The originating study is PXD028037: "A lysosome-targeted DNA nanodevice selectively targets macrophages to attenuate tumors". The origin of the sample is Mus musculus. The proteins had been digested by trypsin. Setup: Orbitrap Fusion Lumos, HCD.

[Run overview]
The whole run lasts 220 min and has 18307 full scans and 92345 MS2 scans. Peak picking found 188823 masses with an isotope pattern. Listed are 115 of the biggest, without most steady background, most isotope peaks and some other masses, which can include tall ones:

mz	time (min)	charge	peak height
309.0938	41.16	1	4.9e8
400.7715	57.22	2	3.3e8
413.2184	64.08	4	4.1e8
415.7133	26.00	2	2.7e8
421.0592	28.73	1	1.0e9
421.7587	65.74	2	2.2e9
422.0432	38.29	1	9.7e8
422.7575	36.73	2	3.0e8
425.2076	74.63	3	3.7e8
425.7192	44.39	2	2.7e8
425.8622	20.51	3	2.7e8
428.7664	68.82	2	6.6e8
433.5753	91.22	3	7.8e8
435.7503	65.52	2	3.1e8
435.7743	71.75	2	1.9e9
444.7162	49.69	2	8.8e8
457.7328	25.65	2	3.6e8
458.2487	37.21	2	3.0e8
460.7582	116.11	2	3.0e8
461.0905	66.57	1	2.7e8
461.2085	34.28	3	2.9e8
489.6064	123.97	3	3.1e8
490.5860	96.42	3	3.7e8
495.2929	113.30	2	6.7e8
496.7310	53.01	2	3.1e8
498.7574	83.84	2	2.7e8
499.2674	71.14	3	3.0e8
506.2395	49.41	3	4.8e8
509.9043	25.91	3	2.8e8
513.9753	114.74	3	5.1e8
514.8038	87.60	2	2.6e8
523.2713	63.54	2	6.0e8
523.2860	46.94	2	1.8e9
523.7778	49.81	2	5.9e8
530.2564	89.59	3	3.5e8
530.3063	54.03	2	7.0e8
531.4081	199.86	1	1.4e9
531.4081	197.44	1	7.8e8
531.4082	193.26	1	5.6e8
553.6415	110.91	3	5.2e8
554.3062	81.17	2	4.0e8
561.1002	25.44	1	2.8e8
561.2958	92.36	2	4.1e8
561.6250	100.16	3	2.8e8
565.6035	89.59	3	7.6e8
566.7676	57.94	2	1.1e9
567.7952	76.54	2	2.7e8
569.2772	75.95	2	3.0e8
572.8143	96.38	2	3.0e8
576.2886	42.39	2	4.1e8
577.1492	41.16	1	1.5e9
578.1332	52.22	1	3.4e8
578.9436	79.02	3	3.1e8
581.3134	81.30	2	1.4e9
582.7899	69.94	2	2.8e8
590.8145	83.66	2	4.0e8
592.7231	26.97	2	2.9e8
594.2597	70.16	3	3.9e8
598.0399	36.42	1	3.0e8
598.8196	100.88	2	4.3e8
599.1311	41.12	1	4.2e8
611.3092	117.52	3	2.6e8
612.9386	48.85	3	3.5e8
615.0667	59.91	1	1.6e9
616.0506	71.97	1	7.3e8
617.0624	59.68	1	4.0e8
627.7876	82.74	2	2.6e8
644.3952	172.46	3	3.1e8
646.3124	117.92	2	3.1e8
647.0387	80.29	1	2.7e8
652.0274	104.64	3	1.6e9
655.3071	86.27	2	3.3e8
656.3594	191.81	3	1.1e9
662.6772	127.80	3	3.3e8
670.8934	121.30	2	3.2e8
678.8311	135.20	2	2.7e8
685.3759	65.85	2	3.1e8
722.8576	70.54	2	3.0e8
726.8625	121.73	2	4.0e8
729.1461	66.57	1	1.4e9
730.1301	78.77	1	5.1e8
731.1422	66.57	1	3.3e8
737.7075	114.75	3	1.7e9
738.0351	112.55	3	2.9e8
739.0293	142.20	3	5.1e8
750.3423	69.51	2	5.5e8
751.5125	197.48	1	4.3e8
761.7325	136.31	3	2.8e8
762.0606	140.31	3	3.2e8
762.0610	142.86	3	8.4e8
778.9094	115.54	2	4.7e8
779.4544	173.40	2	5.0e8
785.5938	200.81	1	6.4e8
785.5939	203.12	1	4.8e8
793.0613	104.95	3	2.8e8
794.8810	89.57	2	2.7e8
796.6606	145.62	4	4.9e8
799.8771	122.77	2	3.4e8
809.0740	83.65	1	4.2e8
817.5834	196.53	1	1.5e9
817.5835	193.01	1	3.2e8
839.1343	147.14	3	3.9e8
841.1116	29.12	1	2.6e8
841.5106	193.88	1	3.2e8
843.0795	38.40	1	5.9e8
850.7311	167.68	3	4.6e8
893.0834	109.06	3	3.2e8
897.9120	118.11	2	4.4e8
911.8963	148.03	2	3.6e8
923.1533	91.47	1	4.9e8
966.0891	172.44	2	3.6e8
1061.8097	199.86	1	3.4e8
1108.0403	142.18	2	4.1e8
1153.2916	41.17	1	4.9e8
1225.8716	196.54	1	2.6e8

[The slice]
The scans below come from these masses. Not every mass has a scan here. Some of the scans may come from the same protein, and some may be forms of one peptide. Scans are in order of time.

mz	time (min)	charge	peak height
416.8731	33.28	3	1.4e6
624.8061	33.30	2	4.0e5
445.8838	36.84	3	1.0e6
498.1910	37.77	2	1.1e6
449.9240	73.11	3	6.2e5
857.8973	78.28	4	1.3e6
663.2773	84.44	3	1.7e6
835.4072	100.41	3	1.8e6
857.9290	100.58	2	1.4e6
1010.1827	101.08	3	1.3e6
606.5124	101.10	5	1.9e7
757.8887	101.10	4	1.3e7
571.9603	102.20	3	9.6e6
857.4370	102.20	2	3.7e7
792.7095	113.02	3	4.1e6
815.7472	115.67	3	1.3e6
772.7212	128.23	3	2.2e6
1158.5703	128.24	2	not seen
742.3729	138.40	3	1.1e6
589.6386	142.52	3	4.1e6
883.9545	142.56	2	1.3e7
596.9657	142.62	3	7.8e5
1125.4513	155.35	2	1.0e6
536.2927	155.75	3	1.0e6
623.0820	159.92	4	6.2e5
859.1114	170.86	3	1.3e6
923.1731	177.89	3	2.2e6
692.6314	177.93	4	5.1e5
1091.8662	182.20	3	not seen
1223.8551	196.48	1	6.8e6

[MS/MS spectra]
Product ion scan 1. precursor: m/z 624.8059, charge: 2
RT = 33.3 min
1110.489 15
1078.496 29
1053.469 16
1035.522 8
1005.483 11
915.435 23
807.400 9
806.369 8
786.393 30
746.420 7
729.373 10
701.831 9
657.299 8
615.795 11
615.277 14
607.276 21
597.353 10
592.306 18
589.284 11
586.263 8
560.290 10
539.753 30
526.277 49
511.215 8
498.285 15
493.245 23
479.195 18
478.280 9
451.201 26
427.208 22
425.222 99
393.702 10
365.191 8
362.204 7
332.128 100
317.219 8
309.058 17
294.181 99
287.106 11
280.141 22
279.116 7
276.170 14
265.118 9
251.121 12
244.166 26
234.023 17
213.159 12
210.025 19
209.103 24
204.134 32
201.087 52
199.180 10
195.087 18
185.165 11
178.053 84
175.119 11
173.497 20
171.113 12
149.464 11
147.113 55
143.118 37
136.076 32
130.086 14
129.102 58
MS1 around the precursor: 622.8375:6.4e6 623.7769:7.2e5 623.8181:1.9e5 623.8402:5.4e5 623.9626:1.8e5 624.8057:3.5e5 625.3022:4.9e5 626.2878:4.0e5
Top hit: AVYEGHVSC[Carbamidomethyl]VK
Match probability: 99%
From: Myotrophin (Mtpn, P62774)
Interpreted peaks: y1-H2O at 129.102 | y1-NH3 at 130.086 | imm Y at 136.076 | a2 at 143.118 | y1 at 147.113 | b2 at 171.113 | y6++ at 365.191 | y7++ at 393.702 | y4 at 493.245 | y9++ at 539.753 | y10++ at 589.284 | y5 at 592.306 | prec-H2O++ at 615.795 | b6 at 657.299 | y6 at 729.373 | y7 at 786.393 | y8 at 915.435 | y9 at 1078.496

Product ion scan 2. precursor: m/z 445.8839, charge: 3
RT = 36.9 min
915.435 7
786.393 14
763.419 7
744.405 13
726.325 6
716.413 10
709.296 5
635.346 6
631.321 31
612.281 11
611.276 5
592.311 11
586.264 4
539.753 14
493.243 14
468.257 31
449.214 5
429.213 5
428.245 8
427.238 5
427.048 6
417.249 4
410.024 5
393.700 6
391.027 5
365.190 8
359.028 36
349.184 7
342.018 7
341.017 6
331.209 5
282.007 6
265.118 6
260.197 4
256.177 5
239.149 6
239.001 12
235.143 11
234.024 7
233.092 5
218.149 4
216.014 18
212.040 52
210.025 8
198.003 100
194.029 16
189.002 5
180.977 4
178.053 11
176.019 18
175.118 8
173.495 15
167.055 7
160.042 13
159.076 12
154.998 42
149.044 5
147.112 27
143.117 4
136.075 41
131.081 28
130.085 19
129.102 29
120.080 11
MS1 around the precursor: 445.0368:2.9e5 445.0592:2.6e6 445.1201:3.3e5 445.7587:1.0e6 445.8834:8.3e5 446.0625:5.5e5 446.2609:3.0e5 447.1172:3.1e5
Against scan 1, this peptide measures about 87.03 Da heavier. Recurring here: that scan's y1, y4, y5, y6++, y7, y7++, y8 and y9++.
Top hit: SAVYEGHVSC[Carbamidomethyl]VK
Match probability: 99%
From: Myotrophin (Mtpn, P62774)
Interpreted peaks: y1-H2O at 129.102 | y1-NH3 at 130.085 | a2 at 131.081 | imm Y at 136.075 | y1 at 147.112 | b2 at 159.076 | y6++ at 365.190 | y7++ at 393.700 | y8-H2O++ at 449.214 | y4 at 493.243 | y9++ at 539.753 | b11-H2O++ at 586.264 | y5 at 592.311 | b7-H2O at 726.325 | y7 at 786.393 | y8 at 915.435

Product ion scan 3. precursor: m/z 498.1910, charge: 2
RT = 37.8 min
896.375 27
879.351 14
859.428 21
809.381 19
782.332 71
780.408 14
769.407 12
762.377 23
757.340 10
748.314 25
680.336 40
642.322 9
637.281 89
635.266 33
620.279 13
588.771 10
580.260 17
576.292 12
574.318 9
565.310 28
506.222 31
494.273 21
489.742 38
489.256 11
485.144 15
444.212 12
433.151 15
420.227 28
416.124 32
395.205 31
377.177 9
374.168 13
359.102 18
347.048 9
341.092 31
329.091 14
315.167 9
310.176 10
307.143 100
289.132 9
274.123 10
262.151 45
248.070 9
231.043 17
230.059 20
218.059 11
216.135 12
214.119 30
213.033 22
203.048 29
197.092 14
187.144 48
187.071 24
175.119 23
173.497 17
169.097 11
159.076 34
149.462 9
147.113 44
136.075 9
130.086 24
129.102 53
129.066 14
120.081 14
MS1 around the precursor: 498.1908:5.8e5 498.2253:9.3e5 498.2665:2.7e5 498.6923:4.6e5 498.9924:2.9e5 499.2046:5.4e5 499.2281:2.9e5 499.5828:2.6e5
Top hit: C[Pyro-carbamidomethyl]SQGC[Carbamidomethyl]IC[Carbamidomethyl]K
Match probability: 75%
From: Metallothionein-2 (Mt2, P02798), if the peptide is right
Interpreted peaks: y1-H2O at 129.102 | y1-NH3 at 130.086 | y1 at 147.113 | a2 at 203.048 | b2-H2O at 213.033 | b2 at 231.043 | y2-H2O at 289.132 | y2 at 307.143 | b3-H2O at 341.092 | b3 at 359.102 | b4 at 416.124 | y3 at 420.227 | internal SQGC[Carbamidomethyl] at 433.151 | y4 at 580.260 | y5 at 637.281 | y6-NH3 at 748.314

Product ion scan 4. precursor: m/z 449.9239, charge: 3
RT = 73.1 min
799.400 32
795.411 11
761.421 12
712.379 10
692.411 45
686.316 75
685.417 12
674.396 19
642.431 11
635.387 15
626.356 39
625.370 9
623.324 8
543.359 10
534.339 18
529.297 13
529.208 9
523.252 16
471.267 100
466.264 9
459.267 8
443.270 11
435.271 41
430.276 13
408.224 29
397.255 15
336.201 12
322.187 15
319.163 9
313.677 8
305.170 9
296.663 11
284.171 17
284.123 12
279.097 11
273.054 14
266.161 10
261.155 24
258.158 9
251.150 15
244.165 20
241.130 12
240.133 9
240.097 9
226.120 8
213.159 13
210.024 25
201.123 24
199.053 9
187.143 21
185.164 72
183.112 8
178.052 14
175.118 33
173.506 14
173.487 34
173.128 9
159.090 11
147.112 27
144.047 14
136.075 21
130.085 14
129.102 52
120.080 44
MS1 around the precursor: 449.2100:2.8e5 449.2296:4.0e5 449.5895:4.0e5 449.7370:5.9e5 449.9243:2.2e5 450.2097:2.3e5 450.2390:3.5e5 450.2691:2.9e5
Top hit: TRVNPSGTVLFR picked at isotope +1
Match probability: 99%
From: Alpha-galactosidase A (Gla, P51569)
Interpreted peaks: imm F at 120.080 | y1 at 175.118 | b2-NH3 at 241.130 | b2 at 258.158 | y2 at 322.187 | y3 at 435.271 | a4 at 443.270 | b4 at 471.267 | y4 at 534.339 | y5 at 635.387 | y6-H2O at 674.396 | y6 at 692.411 | b7 at 712.379 | b8-H2O at 795.411

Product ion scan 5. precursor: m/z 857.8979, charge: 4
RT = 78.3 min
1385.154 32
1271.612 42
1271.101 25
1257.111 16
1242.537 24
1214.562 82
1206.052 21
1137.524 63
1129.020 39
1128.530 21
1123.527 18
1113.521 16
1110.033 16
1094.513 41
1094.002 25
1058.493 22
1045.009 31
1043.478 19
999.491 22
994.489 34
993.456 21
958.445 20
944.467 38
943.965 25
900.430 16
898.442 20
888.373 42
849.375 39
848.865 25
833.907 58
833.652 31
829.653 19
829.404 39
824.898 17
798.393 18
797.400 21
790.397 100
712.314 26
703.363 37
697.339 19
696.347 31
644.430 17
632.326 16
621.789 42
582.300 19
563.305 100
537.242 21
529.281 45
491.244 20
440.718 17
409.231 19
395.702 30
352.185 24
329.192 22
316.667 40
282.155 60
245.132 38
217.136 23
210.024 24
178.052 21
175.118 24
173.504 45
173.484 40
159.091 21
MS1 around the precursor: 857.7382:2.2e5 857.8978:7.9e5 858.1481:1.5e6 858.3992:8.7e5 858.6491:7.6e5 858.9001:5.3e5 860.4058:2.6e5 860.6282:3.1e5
Top hit: RYYVNTTTNETTWERPSSSPGISAS[Phospho]PGPHR
Match probability: 99%
From: a variant or close relative of Growth arrest-specific protein 7 (Gas7, Q60780)
Interpreted peaks: imm W at 159.091 | y1 at 175.118 | y5++ at 282.155 | y6-H3PO4++ at 316.667 | y7-H3PO4++ at 352.185 | y8-H3PO4++ at 395.702 | y3 at 409.231 | b7-H2O++ at 440.718 | b8-H2O++ at 491.244 | y11-H3PO4++ at 529.281 | y5 at 563.305 | b4 at 582.300 | b10++ at 621.789 | y6-H3PO4 at 632.326 | b5 at 696.347 | y7-H3PO4 at 703.363 | y8-H3PO4 at 790.397 | b6 at 797.400 | y8 at 888.373 | b7 at 898.442 | b24+++ at 900.430 | y18-H3PO4++ at 943.965 | y18-H3PO4++ isotope at 944.467 | b15++ at 958.445 | y19-H3PO4++ at 994.489 | b8 at 999.491 | y19++ at 1043.478 | y20-H3PO4++ at 1045.009 | y10 at 1058.493 | b18++ at 1094.002 | b18++ isotope at 1094.513 | b9 at 1113.521 | b19-H2O++ at 1128.530 | b19-NH3++ at 1129.020 | b19++ at 1137.524 | b21-NH3++ at 1206.052 | b21++ at 1214.562 | b22++ at 1271.101 | b22++ isotope at 1271.612

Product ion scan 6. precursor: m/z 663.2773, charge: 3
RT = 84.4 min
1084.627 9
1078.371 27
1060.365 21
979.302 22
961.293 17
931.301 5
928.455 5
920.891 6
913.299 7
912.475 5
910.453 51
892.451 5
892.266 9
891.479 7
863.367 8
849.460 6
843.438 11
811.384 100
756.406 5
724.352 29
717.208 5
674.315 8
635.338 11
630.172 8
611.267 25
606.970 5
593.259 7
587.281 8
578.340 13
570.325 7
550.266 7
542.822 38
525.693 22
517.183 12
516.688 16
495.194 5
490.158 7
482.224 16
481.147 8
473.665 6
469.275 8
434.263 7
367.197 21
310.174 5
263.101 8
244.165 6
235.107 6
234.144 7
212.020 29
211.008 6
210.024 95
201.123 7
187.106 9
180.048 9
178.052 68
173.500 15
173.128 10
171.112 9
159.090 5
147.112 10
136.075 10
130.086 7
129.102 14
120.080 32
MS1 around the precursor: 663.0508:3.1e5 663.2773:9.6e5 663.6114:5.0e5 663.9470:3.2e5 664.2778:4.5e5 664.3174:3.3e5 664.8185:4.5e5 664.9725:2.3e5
Top hit: FDGC[Carbamidomethyl]HC[Carbamidomethyl]DSVVSLEN[Deamidated]GYK
Match probability: 99%
From: Alpha-galactosidase A (Gla, P51569)
Interpreted peaks: imm F at 120.080 | y1-H2O at 129.102 | y1-NH3 at 130.086 | imm Y at 136.075 | y1 at 147.112 | internal SL-CO at 173.128 | internal SV at 187.106 | internal SL at 201.123 | a2 at 235.107 | b2 at 263.101 | y2 at 310.174 | y3 at 367.197 | b8-H2O++ at 481.147 | y4 at 482.224 | b8++ at 490.158 | y5-H2O at 593.259 | y5 at 611.267 | y6 at 724.352 | y7 at 811.384 | y15++ at 863.367 | b7 at 892.266 | y8-H2O at 892.451 | y8 at 910.453 | b8-H2O at 961.293 | b8 at 979.302 | b9-H2O at 1060.365 | b9 at 1078.371

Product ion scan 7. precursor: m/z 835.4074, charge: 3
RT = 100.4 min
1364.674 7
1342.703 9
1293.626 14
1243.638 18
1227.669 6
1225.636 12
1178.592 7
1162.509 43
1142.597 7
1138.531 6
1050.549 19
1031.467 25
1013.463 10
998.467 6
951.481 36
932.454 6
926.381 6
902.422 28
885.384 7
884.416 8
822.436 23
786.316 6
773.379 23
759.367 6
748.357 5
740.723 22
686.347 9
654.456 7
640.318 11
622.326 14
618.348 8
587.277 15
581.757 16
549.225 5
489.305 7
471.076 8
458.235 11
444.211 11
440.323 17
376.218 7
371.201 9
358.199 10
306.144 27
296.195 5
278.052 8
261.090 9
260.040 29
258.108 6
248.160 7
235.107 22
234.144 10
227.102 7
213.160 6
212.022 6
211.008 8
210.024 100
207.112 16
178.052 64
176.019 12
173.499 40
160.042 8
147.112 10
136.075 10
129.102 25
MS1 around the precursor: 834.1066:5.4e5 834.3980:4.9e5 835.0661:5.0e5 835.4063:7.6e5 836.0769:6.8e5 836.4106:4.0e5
Top hit: KVLVTIEEDDTVMEESVESHSK
Match probability: 99%
From: N-acetylneuraminate-9-phosphate synthase (Nans, Q99J77)
Interpreted peaks: y1-H2O at 129.102 | y1 at 147.112 | y2 at 234.144 | y3 at 371.201 | b4 at 440.323 | y4 at 458.235 | y10++ at 581.757 | y5 at 587.277 | b11++ at 622.326 | b6 at 654.456 | y6 at 686.347 | y7 at 773.379 | y8-H2O at 884.416 | y8-NH3 at 885.384 | y8 at 902.422 | y9-H2O at 1013.463 | y9 at 1031.467 | b10 at 1142.597 | y10 at 1162.509 | b11-H2O at 1225.636 | b11 at 1243.638 | b12 at 1342.703

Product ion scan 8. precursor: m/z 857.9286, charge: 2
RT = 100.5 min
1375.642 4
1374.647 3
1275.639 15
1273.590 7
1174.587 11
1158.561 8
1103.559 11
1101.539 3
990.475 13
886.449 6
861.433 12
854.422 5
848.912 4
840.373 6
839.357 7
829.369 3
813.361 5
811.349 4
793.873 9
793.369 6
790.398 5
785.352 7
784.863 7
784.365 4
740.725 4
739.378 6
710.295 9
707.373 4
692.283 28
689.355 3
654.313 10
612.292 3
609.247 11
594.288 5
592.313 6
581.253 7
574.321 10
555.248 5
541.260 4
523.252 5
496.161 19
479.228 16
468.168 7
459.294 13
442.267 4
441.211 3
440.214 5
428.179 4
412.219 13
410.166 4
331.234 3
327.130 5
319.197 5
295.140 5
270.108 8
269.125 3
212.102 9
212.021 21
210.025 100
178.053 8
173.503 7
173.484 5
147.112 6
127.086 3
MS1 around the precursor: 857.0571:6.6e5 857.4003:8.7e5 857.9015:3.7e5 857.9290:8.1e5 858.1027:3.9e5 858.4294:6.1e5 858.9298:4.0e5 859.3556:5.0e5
Top hit: GPDGLTALEATDN[Deamidated]QAIK
Match probability: 99%
From: Myotrophin (Mtpn, P62774)
Interpreted peaks: a2 at 127.086 | y1 at 147.112 | b3 at 270.108 | b4 at 327.130 | y3 at 331.234 | a5 at 412.219 | b5 at 440.214 | y4-NH3 at 442.267 | y4 at 459.294 | b6-H2O at 523.252 | b6 at 541.260 | y5 at 574.321 | b7-H2O at 594.288 | b7 at 612.292 | y6 at 689.355 | b8-H2O at 707.373 | y7 at 790.398 | prec-H2O++ at 848.912 | b9 at 854.422 | y8 at 861.433 | y9 at 990.475 | y10 at 1103.559 | y11 at 1174.587 | y12 at 1275.639

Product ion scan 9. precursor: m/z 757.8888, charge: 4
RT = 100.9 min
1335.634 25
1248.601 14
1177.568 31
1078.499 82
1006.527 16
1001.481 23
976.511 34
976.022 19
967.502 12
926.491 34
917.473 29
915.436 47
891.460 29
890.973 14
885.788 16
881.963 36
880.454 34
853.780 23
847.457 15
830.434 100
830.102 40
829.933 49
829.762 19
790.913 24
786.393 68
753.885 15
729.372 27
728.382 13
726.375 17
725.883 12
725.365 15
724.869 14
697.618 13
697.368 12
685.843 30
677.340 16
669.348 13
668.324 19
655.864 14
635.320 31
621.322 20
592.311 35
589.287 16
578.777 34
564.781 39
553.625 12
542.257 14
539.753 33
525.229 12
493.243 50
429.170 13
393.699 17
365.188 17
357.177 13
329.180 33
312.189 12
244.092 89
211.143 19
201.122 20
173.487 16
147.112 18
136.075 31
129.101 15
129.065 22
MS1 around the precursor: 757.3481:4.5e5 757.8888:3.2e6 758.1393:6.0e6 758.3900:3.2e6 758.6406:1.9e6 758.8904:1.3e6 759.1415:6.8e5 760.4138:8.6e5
Compared with scan 2, the neutral mass is about 1692.90 Da heavier. Recurring here: that scan's y1, y4, y5, y6++, y7, y7++, y8 and y9++.
Top hit: GADINAPDKHHITPLLSAVYEGHVSC[Carbamidomethyl]VK
Match probability: 99%
From: Myotrophin (Mtpn, P62774)
Interpreted peaks: b2 at 129.065 | y1-H2O at 129.101 | imm Y at 136.075 | y1 at 147.112 | internal LS at 201.122 | internal PL at 211.143 | b3 at 244.092 | internal ITP at 312.189 | a4 at 329.180 | b4 at 357.177 | y6++ at 365.188 | y7++ at 393.699 | y4 at 493.243 | b6-NH3 at 525.229 | y9++ at 539.753 | b6 at 542.257 | y15+++ at 553.625 | b11++ at 578.777 | y10++ at 589.287 | y5 at 592.311 | b12++ at 635.320 | y12++ at 668.324 | b13++ at 685.843 | y13++ at 724.869 | b14-H2O++ at 725.365 | internal PDKHHI at 728.382 | y6 at 729.372 | y7 at 786.393 | b15++ at 790.913 | y22+++ at 829.762 | y15++ at 829.933 | y22+++ isotope at 830.102 | y22+++ 2nd isotope at 830.434 | b16++ at 847.457 | y16++ at 880.454 | b17-H2O++ at 881.963 | b17++ at 890.973 | y24+++ at 891.460 | y8 at 915.436 | b18++ at 926.491 | y26+++ at 967.502 | b19++ at 976.022 | b10-H2O at 1001.481 | y9 at 1078.499 | y10 at 1177.568 | y11 at 1248.601 | y12 at 1335.634

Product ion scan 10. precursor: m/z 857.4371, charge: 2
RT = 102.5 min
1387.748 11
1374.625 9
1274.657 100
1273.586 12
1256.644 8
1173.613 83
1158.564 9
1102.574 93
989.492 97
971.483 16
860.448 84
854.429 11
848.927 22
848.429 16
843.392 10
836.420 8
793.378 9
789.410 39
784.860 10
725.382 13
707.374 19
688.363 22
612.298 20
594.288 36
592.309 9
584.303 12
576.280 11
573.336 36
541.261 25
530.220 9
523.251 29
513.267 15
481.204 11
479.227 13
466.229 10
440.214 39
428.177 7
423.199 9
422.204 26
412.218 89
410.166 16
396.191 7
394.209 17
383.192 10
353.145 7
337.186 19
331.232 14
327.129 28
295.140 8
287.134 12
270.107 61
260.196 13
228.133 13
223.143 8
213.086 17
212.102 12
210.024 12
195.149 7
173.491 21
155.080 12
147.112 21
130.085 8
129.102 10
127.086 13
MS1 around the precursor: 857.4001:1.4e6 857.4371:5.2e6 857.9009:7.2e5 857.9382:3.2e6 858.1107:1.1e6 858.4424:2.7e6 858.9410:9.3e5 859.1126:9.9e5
Against scan 8, this peptide measures about 0.98 Da lighter. Shared peaks include scan 8's b3, b4, b5, b6, b7, b9, y1 and y3. Moved by the same mass: scan 8's y5 to 573.336, y6 to 688.363, y7 to 789.410, y8 to 860.448, y9 to 989.492.
Top hit: GPDGLTALEATDNQAIK
Match probability: 99%
From: Myotrophin (Mtpn, P62774)
Interpreted peaks: a2 at 127.086 | y1-H2O at 129.102 | y1-NH3 at 130.085 | y1 at 147.112 | b2 at 155.080 | internal PD at 213.086 | y2 at 260.196 | b3 at 270.107 | b4 at 327.129 | y3 at 331.232 | internal PDGL at 383.192 | a5 at 412.218 | b5-H2O at 422.204 | b5 at 440.214 | a6 at 513.267 | b6-H2O at 523.251 | b6 at 541.261 | y5 at 573.336 | a7 at 584.303 | b7-H2O at 594.288 | b7 at 612.298 | y6 at 688.363 | b8-H2O at 707.374 | b8 at 725.382 | y7 at 789.410 | b9-H2O at 836.420 | prec-H2O++ at 848.429 | prec-NH3++ at 848.927 | b9 at 854.429 | y8 at 860.448 | y9-H2O at 971.483 | y9 at 989.492 | y10 at 1102.574 | y11 at 1173.613 | y12-H2O at 1256.644 | y12 at 1274.657 | y13 at 1387.748

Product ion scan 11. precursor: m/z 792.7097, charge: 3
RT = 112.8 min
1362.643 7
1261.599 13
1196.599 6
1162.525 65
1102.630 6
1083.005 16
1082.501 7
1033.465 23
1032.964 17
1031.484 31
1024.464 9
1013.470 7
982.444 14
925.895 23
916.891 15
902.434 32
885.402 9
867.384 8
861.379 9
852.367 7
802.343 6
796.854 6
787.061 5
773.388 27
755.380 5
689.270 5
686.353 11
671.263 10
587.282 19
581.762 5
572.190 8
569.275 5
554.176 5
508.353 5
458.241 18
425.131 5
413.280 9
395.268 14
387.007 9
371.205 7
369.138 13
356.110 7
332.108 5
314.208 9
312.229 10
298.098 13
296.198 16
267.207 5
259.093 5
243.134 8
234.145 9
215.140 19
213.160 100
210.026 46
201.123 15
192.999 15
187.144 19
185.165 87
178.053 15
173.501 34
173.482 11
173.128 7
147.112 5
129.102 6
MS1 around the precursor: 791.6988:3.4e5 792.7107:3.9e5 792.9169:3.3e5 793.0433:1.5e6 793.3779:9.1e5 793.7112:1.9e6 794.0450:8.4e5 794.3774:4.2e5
Relative to scan 7, this peptide measures about 128.09 Da lighter. Shared peaks include scan 7's y4, y5, y6, y7, y8, y9, y10 and y10++. Moved by the same mass: scan 7's b4 to 312.229 (b3 here).
Top hit: VLVTIEEDDTVMEESVESHSK
Match probability: 99%
From: N-acetylneuraminate-9-phosphate synthase (Nans, Q99J77)
Interpreted peaks: y1-H2O at 129.102 | y1 at 147.112 | a2 at 185.165 | b2 at 213.160 | internal TI at 215.140 | y2 at 234.145 | b3 at 312.229 | y3 at 371.205 | b4-H2O at 395.268 | b4 at 413.280 | y4 at 458.241 | b5-H2O at 508.353 | y5-H2O at 569.275 | y10++ at 581.762 | y5 at 587.282 | y6 at 686.353 | y7-H2O at 755.380 | y7 at 773.388 | y14++ at 796.854 | y15-H2O++ at 852.367 | y15++ at 861.379 | y8-NH3 at 885.402 | y8 at 902.434 | y16-H2O++ at 916.891 | y16++ at 925.895 | y17++ at 982.444 | y9-H2O at 1013.470 | y18-NH3++ at 1024.464 | y9 at 1031.484 | y18++ at 1032.964 | y18++ isotope at 1033.465 | y19++ at 1082.501 | y19++ isotope at 1083.005 | y10 at 1162.525 | b11-H2O at 1196.599 | y11 at 1261.599 | y12 at 1362.643

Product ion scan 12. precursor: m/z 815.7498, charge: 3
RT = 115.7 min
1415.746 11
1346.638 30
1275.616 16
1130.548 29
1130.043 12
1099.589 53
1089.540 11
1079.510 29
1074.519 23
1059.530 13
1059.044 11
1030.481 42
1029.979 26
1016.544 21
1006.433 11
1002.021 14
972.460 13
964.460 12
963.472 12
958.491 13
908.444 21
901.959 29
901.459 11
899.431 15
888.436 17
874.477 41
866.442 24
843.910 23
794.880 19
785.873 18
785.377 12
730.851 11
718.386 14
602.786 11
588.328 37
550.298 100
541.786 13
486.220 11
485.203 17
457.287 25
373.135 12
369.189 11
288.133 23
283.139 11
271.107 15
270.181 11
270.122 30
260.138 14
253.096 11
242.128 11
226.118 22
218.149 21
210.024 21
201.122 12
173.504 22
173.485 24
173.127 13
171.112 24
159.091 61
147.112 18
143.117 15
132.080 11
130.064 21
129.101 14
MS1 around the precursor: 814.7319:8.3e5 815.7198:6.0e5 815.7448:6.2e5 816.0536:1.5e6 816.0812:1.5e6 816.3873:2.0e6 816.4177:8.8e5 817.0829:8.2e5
Top hit: VAVYSPHTAYDAAPQGVNSWLAK
Match probability: 90%
From: NIF3-like protein 1 (Nif3l1, Q9EQ80)
Interpreted peaks: y1-H2O at 129.101 | a2 at 143.117 | y1 at 147.112 | imm W at 159.091 | b2 at 171.112 | y2-NH3 at 201.122 | y2 at 218.149 | b3 at 270.181 | internal PQG at 283.139 | y10-NH3++ at 541.786 | y10++ at 550.298 | b11++ at 602.786 | y6 at 718.386 | y8 at 874.477 | y18++ at 963.472 | y20-H2O++ at 1079.510 | b10 at 1089.540 | y10 at 1099.589 | b13 at 1346.638

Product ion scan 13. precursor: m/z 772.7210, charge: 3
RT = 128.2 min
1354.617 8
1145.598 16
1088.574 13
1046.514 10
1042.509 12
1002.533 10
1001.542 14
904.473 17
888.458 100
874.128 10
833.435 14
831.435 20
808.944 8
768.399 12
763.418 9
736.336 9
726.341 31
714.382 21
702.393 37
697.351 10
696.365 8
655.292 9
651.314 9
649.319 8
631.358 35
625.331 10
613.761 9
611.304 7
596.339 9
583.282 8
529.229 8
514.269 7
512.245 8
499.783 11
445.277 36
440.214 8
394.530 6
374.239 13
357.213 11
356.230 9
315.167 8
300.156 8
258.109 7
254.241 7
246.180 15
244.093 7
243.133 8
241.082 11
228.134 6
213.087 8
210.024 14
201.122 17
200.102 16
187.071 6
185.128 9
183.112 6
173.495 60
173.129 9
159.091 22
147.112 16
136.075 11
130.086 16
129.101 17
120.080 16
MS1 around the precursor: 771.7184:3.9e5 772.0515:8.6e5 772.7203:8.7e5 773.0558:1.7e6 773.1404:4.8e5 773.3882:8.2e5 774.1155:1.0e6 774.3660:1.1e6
Top hit: LSQNSLAAQEEGSLGEAWAQVK
Match probability: 99%
From: Growth arrest-specific protein 7 (Gas7, Q60780)
Interpreted peaks: y1-H2O at 129.101 | y1-NH3 at 130.086 | y1 at 147.112 | imm W at 159.091 | a2 at 173.129 | b2-H2O at 183.112 | internal LA at 185.128 | internal EG at 187.071 | internal AQ at 200.102 | b2 at 201.122 | internal QV at 228.134 | y2 at 246.180 | internal QE at 258.109 | internal LGE at 300.156 | internal NSL at 315.167 | y3-H2O at 356.230 | y3-NH3 at 357.213 | y3 at 374.239 | y4 at 445.277 | b5-H2O at 512.245 | b6-H2O at 625.331 | y5 at 631.358 | b7-H2O at 696.365 | b7-NH3 at 697.351 | y6 at 702.393 | b7 at 714.382 | y7 at 831.435 | y8 at 888.458 | y9 at 1001.542 | b10 at 1042.509 | y10 at 1088.574 | y11 at 1145.598

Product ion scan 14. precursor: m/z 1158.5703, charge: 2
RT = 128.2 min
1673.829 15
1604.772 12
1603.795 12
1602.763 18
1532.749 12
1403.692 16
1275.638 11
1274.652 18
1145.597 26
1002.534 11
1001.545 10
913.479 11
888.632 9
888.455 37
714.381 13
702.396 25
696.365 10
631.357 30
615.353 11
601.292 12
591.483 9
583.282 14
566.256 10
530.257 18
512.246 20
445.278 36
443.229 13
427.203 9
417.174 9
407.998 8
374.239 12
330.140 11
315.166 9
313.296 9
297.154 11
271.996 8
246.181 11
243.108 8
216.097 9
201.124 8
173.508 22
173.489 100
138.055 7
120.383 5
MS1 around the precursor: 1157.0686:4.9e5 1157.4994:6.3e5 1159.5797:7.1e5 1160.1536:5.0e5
Same neutral mass as scan 13, in a different charge state and at about the same time. The peaks in common include that scan's y2, y3, y4, y5, y6, y8, y9 and y11.
Top hit: LSQNSLAAQEEGSLGEAWAQVK
Match probability: 85%
From: Growth arrest-specific protein 7 (Gas7, Q60780)
Interpreted peaks: b2 at 201.124 | internal SQ at 216.097 | internal QN at 243.108 | y2 at 246.181 | internal NSL-H2O at 297.154 | internal NSL at 315.166 | internal SQN at 330.140 | y3 at 374.239 | internal SQNS at 417.174 | b4 at 443.229 | y4 at 445.278 | b5-H2O at 512.246 | b5 at 530.257 | y5 at 631.357 | b7-H2O at 696.365 | y6 at 702.396 | b7 at 714.381 | y8 at 888.455 | b9 at 913.479 | y9 at 1001.545 | y11 at 1145.597 | y12 at 1274.652 | y13 at 1403.692 | y15 at 1602.763 | y16 at 1673.829

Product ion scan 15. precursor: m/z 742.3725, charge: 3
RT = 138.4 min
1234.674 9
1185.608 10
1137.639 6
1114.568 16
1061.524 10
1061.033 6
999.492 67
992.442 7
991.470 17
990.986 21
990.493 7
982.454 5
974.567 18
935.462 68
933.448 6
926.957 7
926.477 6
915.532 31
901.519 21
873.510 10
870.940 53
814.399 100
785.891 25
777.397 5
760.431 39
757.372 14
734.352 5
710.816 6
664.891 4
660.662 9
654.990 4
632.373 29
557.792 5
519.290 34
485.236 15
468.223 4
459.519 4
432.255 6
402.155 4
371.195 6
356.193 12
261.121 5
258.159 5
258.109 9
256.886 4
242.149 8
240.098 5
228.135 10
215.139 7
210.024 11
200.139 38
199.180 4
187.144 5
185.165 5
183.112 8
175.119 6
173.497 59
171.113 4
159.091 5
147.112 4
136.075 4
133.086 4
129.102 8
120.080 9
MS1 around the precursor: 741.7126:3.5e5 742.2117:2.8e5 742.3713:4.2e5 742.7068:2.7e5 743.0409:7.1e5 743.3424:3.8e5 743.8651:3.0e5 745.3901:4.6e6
Top hit: no confident match

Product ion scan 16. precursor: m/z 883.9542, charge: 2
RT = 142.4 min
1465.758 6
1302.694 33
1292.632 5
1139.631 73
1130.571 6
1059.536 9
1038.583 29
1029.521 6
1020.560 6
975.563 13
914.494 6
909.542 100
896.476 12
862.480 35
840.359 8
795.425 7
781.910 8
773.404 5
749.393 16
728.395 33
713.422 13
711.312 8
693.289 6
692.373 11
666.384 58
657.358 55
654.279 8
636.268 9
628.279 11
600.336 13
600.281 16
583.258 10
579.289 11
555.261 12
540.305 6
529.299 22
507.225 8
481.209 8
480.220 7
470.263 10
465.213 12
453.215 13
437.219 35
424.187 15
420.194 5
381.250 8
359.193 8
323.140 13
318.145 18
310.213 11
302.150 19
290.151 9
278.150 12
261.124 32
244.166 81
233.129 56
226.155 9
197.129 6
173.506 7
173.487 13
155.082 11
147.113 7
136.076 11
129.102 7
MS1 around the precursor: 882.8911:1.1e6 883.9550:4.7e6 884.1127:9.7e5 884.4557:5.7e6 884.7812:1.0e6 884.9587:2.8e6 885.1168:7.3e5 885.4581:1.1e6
Top hit: FGPYYTEPVIAGLDPK
Match probability: 99%
From: Proteasome subunit beta type-3 (Psmb3, Q9R1P1)
Interpreted peaks: y1-H2O at 129.102 | imm Y at 136.076 | y1 at 147.113 | internal GP at 155.082 | internal PV at 197.129 | y2-H2O at 226.155 | internal PY-CO at 233.129 | y2 at 244.166 | internal PY at 261.124 | b3 at 302.150 | internal PVI at 310.213 | internal GPY at 318.145 | y3 at 359.193 | internal PVIA at 381.250 | internal PYY at 424.187 | a4 at 437.219 | b4 at 465.213 | internal GPYY at 481.209 | y5 at 529.299 | a5 at 600.281 | y6 at 600.336 | b5 at 628.279 | internal PYYTE at 654.279 | b6-H2O at 711.312 | y7 at 713.422 | y14++ at 781.910 | b7-H2O at 840.359 | y9 at 909.542 | y10 at 1038.583 | y11 at 1139.631 | y12 at 1302.694 | y13 at 1465.758
Likely co-fragmented peptide: HNVEVLGILSDDVETDSVAPGENLK [z=3] - b4 at 480.220 | b5 at 579.289 | y6 at 657.358 | b6 at 692.373 | y7 at 728.395 | b7 at 749.393 | b8 at 862.480 | y9 at 914.494 | b9 at 975.563 | y10 at 1029.521 | y11 at 1130.571

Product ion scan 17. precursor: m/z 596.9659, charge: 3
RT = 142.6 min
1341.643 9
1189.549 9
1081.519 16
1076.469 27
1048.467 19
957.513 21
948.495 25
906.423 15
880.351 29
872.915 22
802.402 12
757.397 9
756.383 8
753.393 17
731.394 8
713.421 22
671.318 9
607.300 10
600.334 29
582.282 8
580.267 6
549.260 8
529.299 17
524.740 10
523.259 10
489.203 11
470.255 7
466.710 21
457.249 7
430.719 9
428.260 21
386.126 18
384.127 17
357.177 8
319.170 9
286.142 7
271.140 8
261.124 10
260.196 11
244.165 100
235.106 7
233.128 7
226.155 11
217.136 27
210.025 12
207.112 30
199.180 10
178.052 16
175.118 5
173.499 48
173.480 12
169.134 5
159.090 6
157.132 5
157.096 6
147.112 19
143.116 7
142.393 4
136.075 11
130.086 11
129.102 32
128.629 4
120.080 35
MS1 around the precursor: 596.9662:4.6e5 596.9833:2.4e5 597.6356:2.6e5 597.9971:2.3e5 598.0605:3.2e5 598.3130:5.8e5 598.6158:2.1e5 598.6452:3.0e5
Top hit: FGPYYTEPVIAGLDPK + a sodium ion in place of a proton (+21.982 Da) (site open)
Match probability: 40%
From: Proteasome subunit beta type-3 (Psmb3, Q9R1P1), if the peptide is right
Interpreted peaks: imm F at 120.080 | y1-H2O at 129.102 | y1-NH3 at 130.086 | imm Y at 136.075 | y1 at 147.112 | y2-H2O at 226.155 | y2 at 244.165 | internal GLD at 286.142 | internal AGLD at 357.177 | y5 at 529.299 | y6 at 600.334 | y7 at 713.421 | b7 at 880.351 | a9 at 1048.467 | b9 at 1076.469 | b10 at 1189.549

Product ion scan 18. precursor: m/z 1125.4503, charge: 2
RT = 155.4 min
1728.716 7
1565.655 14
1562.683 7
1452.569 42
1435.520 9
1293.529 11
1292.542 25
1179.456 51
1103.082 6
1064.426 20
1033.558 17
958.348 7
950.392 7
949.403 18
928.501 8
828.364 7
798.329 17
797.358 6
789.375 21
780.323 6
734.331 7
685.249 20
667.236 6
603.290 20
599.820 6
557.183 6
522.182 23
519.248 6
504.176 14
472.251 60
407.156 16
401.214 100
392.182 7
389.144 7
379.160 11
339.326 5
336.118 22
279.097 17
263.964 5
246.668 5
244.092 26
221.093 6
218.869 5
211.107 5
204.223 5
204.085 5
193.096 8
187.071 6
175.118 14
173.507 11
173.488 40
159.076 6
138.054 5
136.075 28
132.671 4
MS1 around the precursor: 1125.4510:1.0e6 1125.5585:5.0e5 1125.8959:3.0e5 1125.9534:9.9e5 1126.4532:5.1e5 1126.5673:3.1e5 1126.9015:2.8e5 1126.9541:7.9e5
Top hit: DAGYDYLC[Carbamidomethyl]IDDC[Carbamidomethyl]WMAPER
Match probability: 99%
From: Alpha-galactosidase A (Gla, P51569)
Interpreted peaks: imm Y at 136.075 | a2 at 159.076 | y1 at 175.118 | b2 at 187.071 | internal GY-CO at 193.096 | internal GY at 221.093 | b3 at 244.092 | internal YD at 279.097 | internal GYD at 336.118 | a4 at 379.160 | b4-H2O at 389.144 | internal DYL at 392.182 | y3 at 401.214 | b4 at 407.156 | y4 at 472.251 | b5-H2O at 504.176 | b5 at 522.182 | y5 at 603.290 | b6-H2O at 667.236 | b6 at 685.249 | b7-H2O at 780.323 | y6 at 789.375 | b7 at 798.329 | y7 at 949.403 | y8 at 1064.426 | y9 at 1179.456 | y10 at 1292.542 | y11 at 1452.569 | y12 at 1565.655 | y13 at 1728.716

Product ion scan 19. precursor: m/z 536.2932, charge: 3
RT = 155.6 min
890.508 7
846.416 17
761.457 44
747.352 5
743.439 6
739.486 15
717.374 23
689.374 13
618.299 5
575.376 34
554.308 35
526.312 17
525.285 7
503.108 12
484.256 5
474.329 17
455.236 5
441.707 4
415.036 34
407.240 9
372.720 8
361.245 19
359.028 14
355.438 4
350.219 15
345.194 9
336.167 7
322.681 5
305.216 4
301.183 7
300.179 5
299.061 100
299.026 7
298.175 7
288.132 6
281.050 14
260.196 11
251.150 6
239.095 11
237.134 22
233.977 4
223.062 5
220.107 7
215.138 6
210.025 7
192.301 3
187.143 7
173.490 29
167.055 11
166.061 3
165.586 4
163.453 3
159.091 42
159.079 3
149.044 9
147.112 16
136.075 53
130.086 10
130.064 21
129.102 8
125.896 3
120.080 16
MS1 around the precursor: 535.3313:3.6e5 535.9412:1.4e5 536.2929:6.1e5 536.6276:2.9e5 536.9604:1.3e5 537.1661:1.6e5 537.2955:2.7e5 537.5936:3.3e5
Top hit: VHLGFYEWTLTLK
Match probability: 99%
From: Alpha-galactosidase A (Gla, P51569)
Interpreted peaks: imm F at 120.080 | y1-H2O at 129.102 | y1-NH3 at 130.086 | imm Y at 136.075 | y1 at 147.112 | imm W at 159.091 | internal TL-CO at 187.143 | internal TL at 215.138 | b2 at 237.134 | internal HL at 251.150 | y2 at 260.196 | internal WT at 288.132 | b3 at 350.219 | y3 at 361.245 | y6-NH3++ at 372.720 | b4 at 407.240 | y4 at 474.329 | a5 at 526.312 | b5 at 554.308 | y5 at 575.376 | a6 at 689.374 | b6 at 717.374 | y6-H2O at 743.439 | y6 at 761.457 | b7 at 846.416

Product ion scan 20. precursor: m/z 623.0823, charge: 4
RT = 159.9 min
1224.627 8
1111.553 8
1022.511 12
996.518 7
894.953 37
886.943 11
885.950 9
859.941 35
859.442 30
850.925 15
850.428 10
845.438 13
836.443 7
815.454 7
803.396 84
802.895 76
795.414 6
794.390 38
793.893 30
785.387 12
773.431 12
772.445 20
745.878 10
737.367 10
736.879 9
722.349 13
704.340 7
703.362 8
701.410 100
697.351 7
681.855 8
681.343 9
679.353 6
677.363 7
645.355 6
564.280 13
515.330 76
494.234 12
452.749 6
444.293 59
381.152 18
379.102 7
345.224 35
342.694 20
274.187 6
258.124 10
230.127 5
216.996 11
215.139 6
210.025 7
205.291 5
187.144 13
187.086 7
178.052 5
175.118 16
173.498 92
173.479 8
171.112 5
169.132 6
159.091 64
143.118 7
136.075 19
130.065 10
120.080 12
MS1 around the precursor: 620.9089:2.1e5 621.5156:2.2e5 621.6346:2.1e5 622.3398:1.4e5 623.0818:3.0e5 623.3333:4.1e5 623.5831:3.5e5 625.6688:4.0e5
Top hit: ENHIEVWERPLSNLAWAVAVR
Match probability: 99%
From: Alpha-galactosidase A (Gla, P51569)
Interpreted peaks: internal AV-CO at 143.118 | imm W at 159.091 | internal AV at 171.112 | y1 at 175.118 | internal AW-CO at 230.127 | internal AW at 258.124 | y2 at 274.187 | y6-NH3++ at 342.694 | y3 at 345.224 | b3 at 381.152 | y4 at 444.293 | b4 at 494.234 | y5 at 515.330 | y6 at 701.410 | b6-H2O at 704.340 | b6 at 722.349 | b12-H2O++ at 736.879 | b12-NH3++ at 737.367 | b12++ at 745.878 | y7 at 772.445 | b13-H2O++ at 793.893 | b13-NH3++ at 794.390 | b13++ at 802.895 | b13++ isotope at 803.396 | b14-H2O++ at 850.428 | b14-NH3++ at 850.925 | b14++ at 859.442 | b14++ isotope at 859.941 | b15-H2O++ at 885.950 | b15++ at 894.953

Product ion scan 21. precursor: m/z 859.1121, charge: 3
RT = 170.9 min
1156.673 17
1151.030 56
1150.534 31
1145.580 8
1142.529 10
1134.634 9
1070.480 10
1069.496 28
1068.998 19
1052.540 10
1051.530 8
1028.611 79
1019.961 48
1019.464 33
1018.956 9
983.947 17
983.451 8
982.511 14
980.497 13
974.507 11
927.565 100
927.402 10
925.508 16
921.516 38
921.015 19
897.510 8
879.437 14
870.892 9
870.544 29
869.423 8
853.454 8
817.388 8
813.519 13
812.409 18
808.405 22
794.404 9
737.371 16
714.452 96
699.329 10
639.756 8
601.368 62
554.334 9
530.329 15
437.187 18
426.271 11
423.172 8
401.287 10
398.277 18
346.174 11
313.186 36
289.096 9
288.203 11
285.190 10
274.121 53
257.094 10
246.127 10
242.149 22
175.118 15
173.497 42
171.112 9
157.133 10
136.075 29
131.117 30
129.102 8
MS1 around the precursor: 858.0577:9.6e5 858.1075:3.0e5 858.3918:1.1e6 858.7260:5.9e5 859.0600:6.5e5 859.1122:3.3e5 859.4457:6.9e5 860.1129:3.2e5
Top hit: IGAAIQEELGYNC[Carbamidomethyl]QTGGVIAEILR
Match probability: 99%
From: Nucleolar protein 56 (Nop56, Q9D6Z1)
Interpreted peaks: imm Y at 136.075 | b2 at 171.112 | y1 at 175.118 | b3 at 242.149 | a4 at 285.190 | y2 at 288.203 | internal C[Carbamidomethyl]Q at 289.096 | b4 at 313.186 | a5 at 398.277 | y3 at 401.287 | b5 at 426.271 | y4 at 530.329 | b6 at 554.334 | y5 at 601.368 | y6 at 714.452 | b8-H2O at 794.404 | b8 at 812.409 | y7 at 813.519 | y15-NH3++ at 817.388 | y8 at 870.544 | a9 at 897.510 | b9 at 925.508 | y9 at 927.565 | b10 at 982.511 | y10 at 1028.611 | b11 at 1145.580 | y11 at 1156.673

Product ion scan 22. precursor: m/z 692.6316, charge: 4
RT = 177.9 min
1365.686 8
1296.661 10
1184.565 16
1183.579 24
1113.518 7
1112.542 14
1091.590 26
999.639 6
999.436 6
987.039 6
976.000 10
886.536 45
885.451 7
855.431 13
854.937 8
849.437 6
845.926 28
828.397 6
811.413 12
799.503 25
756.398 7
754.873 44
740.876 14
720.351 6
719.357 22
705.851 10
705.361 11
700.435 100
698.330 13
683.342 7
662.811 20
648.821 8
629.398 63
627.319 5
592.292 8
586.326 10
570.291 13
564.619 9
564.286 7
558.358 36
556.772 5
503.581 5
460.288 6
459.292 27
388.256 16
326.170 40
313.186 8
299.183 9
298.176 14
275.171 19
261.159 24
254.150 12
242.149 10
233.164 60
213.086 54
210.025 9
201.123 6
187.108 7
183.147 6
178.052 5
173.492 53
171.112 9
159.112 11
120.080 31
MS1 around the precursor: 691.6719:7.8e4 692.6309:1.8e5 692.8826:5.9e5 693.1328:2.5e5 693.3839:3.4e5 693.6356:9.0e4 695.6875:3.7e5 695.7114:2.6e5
Top hit: LFPDIPIGYSGHETGIAISVAAVALGAK
Match probability: 90%
From: N-acetylneuraminate-9-phosphate synthase (Nans, Q99J77)
Interpreted peaks: imm F at 120.080 | internal SV-CO at 159.112 | internal IG at 171.112 | internal SV at 187.108 | y2-NH3 at 201.123 | internal PD at 213.086 | a2 at 233.164 | internal GIA at 242.149 | b2 at 261.159 | y3 at 275.171 | internal AAVA at 313.186 | internal PDI at 326.170 | y4 at 388.256 | y5 at 459.292 | y6 at 558.358 | b5 at 586.326 | y7 at 629.398 | y8 at 700.435 | y9 at 799.503 | b16++ at 849.437 | y10 at 886.536 | b19-H2O++ at 976.000 | y23++ at 1091.590

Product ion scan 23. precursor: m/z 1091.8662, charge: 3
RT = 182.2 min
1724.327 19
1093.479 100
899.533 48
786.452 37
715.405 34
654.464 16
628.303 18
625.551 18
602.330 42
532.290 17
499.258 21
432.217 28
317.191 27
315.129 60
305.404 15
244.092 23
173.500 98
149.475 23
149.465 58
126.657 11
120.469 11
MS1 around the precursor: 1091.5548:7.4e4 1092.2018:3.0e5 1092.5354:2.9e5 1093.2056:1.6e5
Top hit: DQALAEQC[Carbamidomethyl]LSALTQC[Carbamidomethyl]AASGDGNILALAVDAAR
Match probability: 90%
From: Methylmalonyl-CoA mutase, mitochondrial (Mmut, P16332)
Interpreted peaks: b2 at 244.092 | b3 at 315.129 | y3 at 317.191 | y4 at 432.217 | b5 at 499.258 | y6 at 602.330 | b6 at 628.303 | y7 at 715.405 | y8 at 786.452 | y9 at 899.533

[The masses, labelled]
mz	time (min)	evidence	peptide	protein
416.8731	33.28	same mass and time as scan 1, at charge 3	AVYEGHVSC[Carbamidomethyl]VK	Mtpn
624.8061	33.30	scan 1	AVYEGHVSC[Carbamidomethyl]VK	Mtpn
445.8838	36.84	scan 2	SAVYEGHVSC[Carbamidomethyl]VK	Mtpn
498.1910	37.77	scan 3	C[Pyro-carbamidomethyl]SQGC[Carbamidomethyl]IC[Carbamidomethyl]K (uncertain)	Mt2, if the peptide is right
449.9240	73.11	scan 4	TRVNPSGTVLFR picked at isotope +1	Gla
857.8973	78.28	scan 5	RYYVNTTTNETTWERPSSSPGISAS[Phospho]PGPHR	a variant or close relative of Gas7
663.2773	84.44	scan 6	FDGC[Carbamidomethyl]HC[Carbamidomethyl]DSVVSLEN[Deamidated]GYK	Gla
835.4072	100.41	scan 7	KVLVTIEEDDTVMEESVESHSK	Nans
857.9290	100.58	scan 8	GPDGLTALEATDN[Deamidated]QAIK	Mtpn
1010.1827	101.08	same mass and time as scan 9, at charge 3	GADINAPDKHHITPLLSAVYEGHVSC[Carbamidomethyl]VK	Mtpn
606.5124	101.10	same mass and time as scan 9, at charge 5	GADINAPDKHHITPLLSAVYEGHVSC[Carbamidomethyl]VK	Mtpn
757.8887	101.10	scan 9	GADINAPDKHHITPLLSAVYEGHVSC[Carbamidomethyl]VK	Mtpn
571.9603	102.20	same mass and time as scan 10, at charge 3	GPDGLTALEATDNQAIK	Mtpn
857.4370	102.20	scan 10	GPDGLTALEATDNQAIK	Mtpn
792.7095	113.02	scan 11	VLVTIEEDDTVMEESVESHSK	Nans
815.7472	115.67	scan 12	VAVYSPHTAYDAAPQGVNSWLAK	Nif3l1
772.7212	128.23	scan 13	LSQNSLAAQEEGSLGEAWAQVK	Gas7
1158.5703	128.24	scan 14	LSQNSLAAQEEGSLGEAWAQVK	Gas7
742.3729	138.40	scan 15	no label	-
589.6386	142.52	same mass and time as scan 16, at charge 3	FGPYYTEPVIAGLDPK	Psmb3
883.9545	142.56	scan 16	FGPYYTEPVIAGLDPK	Psmb3
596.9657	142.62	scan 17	FGPYYTEPVIAGLDPK plus a sodium ion in place of a proton (+21.982 Da), site not determined (only a guess)	Psmb3, if the peptide is right
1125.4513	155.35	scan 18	DAGYDYLC[Carbamidomethyl]IDDC[Carbamidomethyl]WMAPER	Gla
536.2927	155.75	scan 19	VHLGFYEWTLTLK	Gla
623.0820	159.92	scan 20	ENHIEVWERPLSNLAWAVAVR	Gla
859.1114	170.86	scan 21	IGAAIQEELGYNC[Carbamidomethyl]QTGGVIAEILR	Nop56
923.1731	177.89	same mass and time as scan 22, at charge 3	LFPDIPIGYSGHETGIAISVAAVALGAK	Nans
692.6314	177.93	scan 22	LFPDIPIGYSGHETGIAISVAAVALGAK	Nans
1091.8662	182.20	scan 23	DQALAEQC[Carbamidomethyl]LSALTQC[Carbamidomethyl]AASGDGNILALAVDAAR	Mmut
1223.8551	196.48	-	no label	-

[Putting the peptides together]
- Scans 1, 2, 8, 9 and 10: 4 peptides of Myotrophin (Mtpn, P62774). These scans cover residues 58-85 and 98-114 of its 118 residues.
- Scans 4, 6, 18, 19 and 20: 5 peptides of Alpha-galactosidase A (Gla, P51569). These scans cover residues 83-100, 169-185, 334-354 and 392-416 of its 419 residues.
- Scans 5, 13 and 14: 2 peptides of Growth arrest-specific protein 7 (Gas7, Q60780) or of its close relatives.
- Scans 7, 11 and 22: 3 peptides of N-acetylneuraminate-9-phosphate synthase (Nans, Q99J77). These scans cover residues 206-233 and 334-355 of its 359 residues.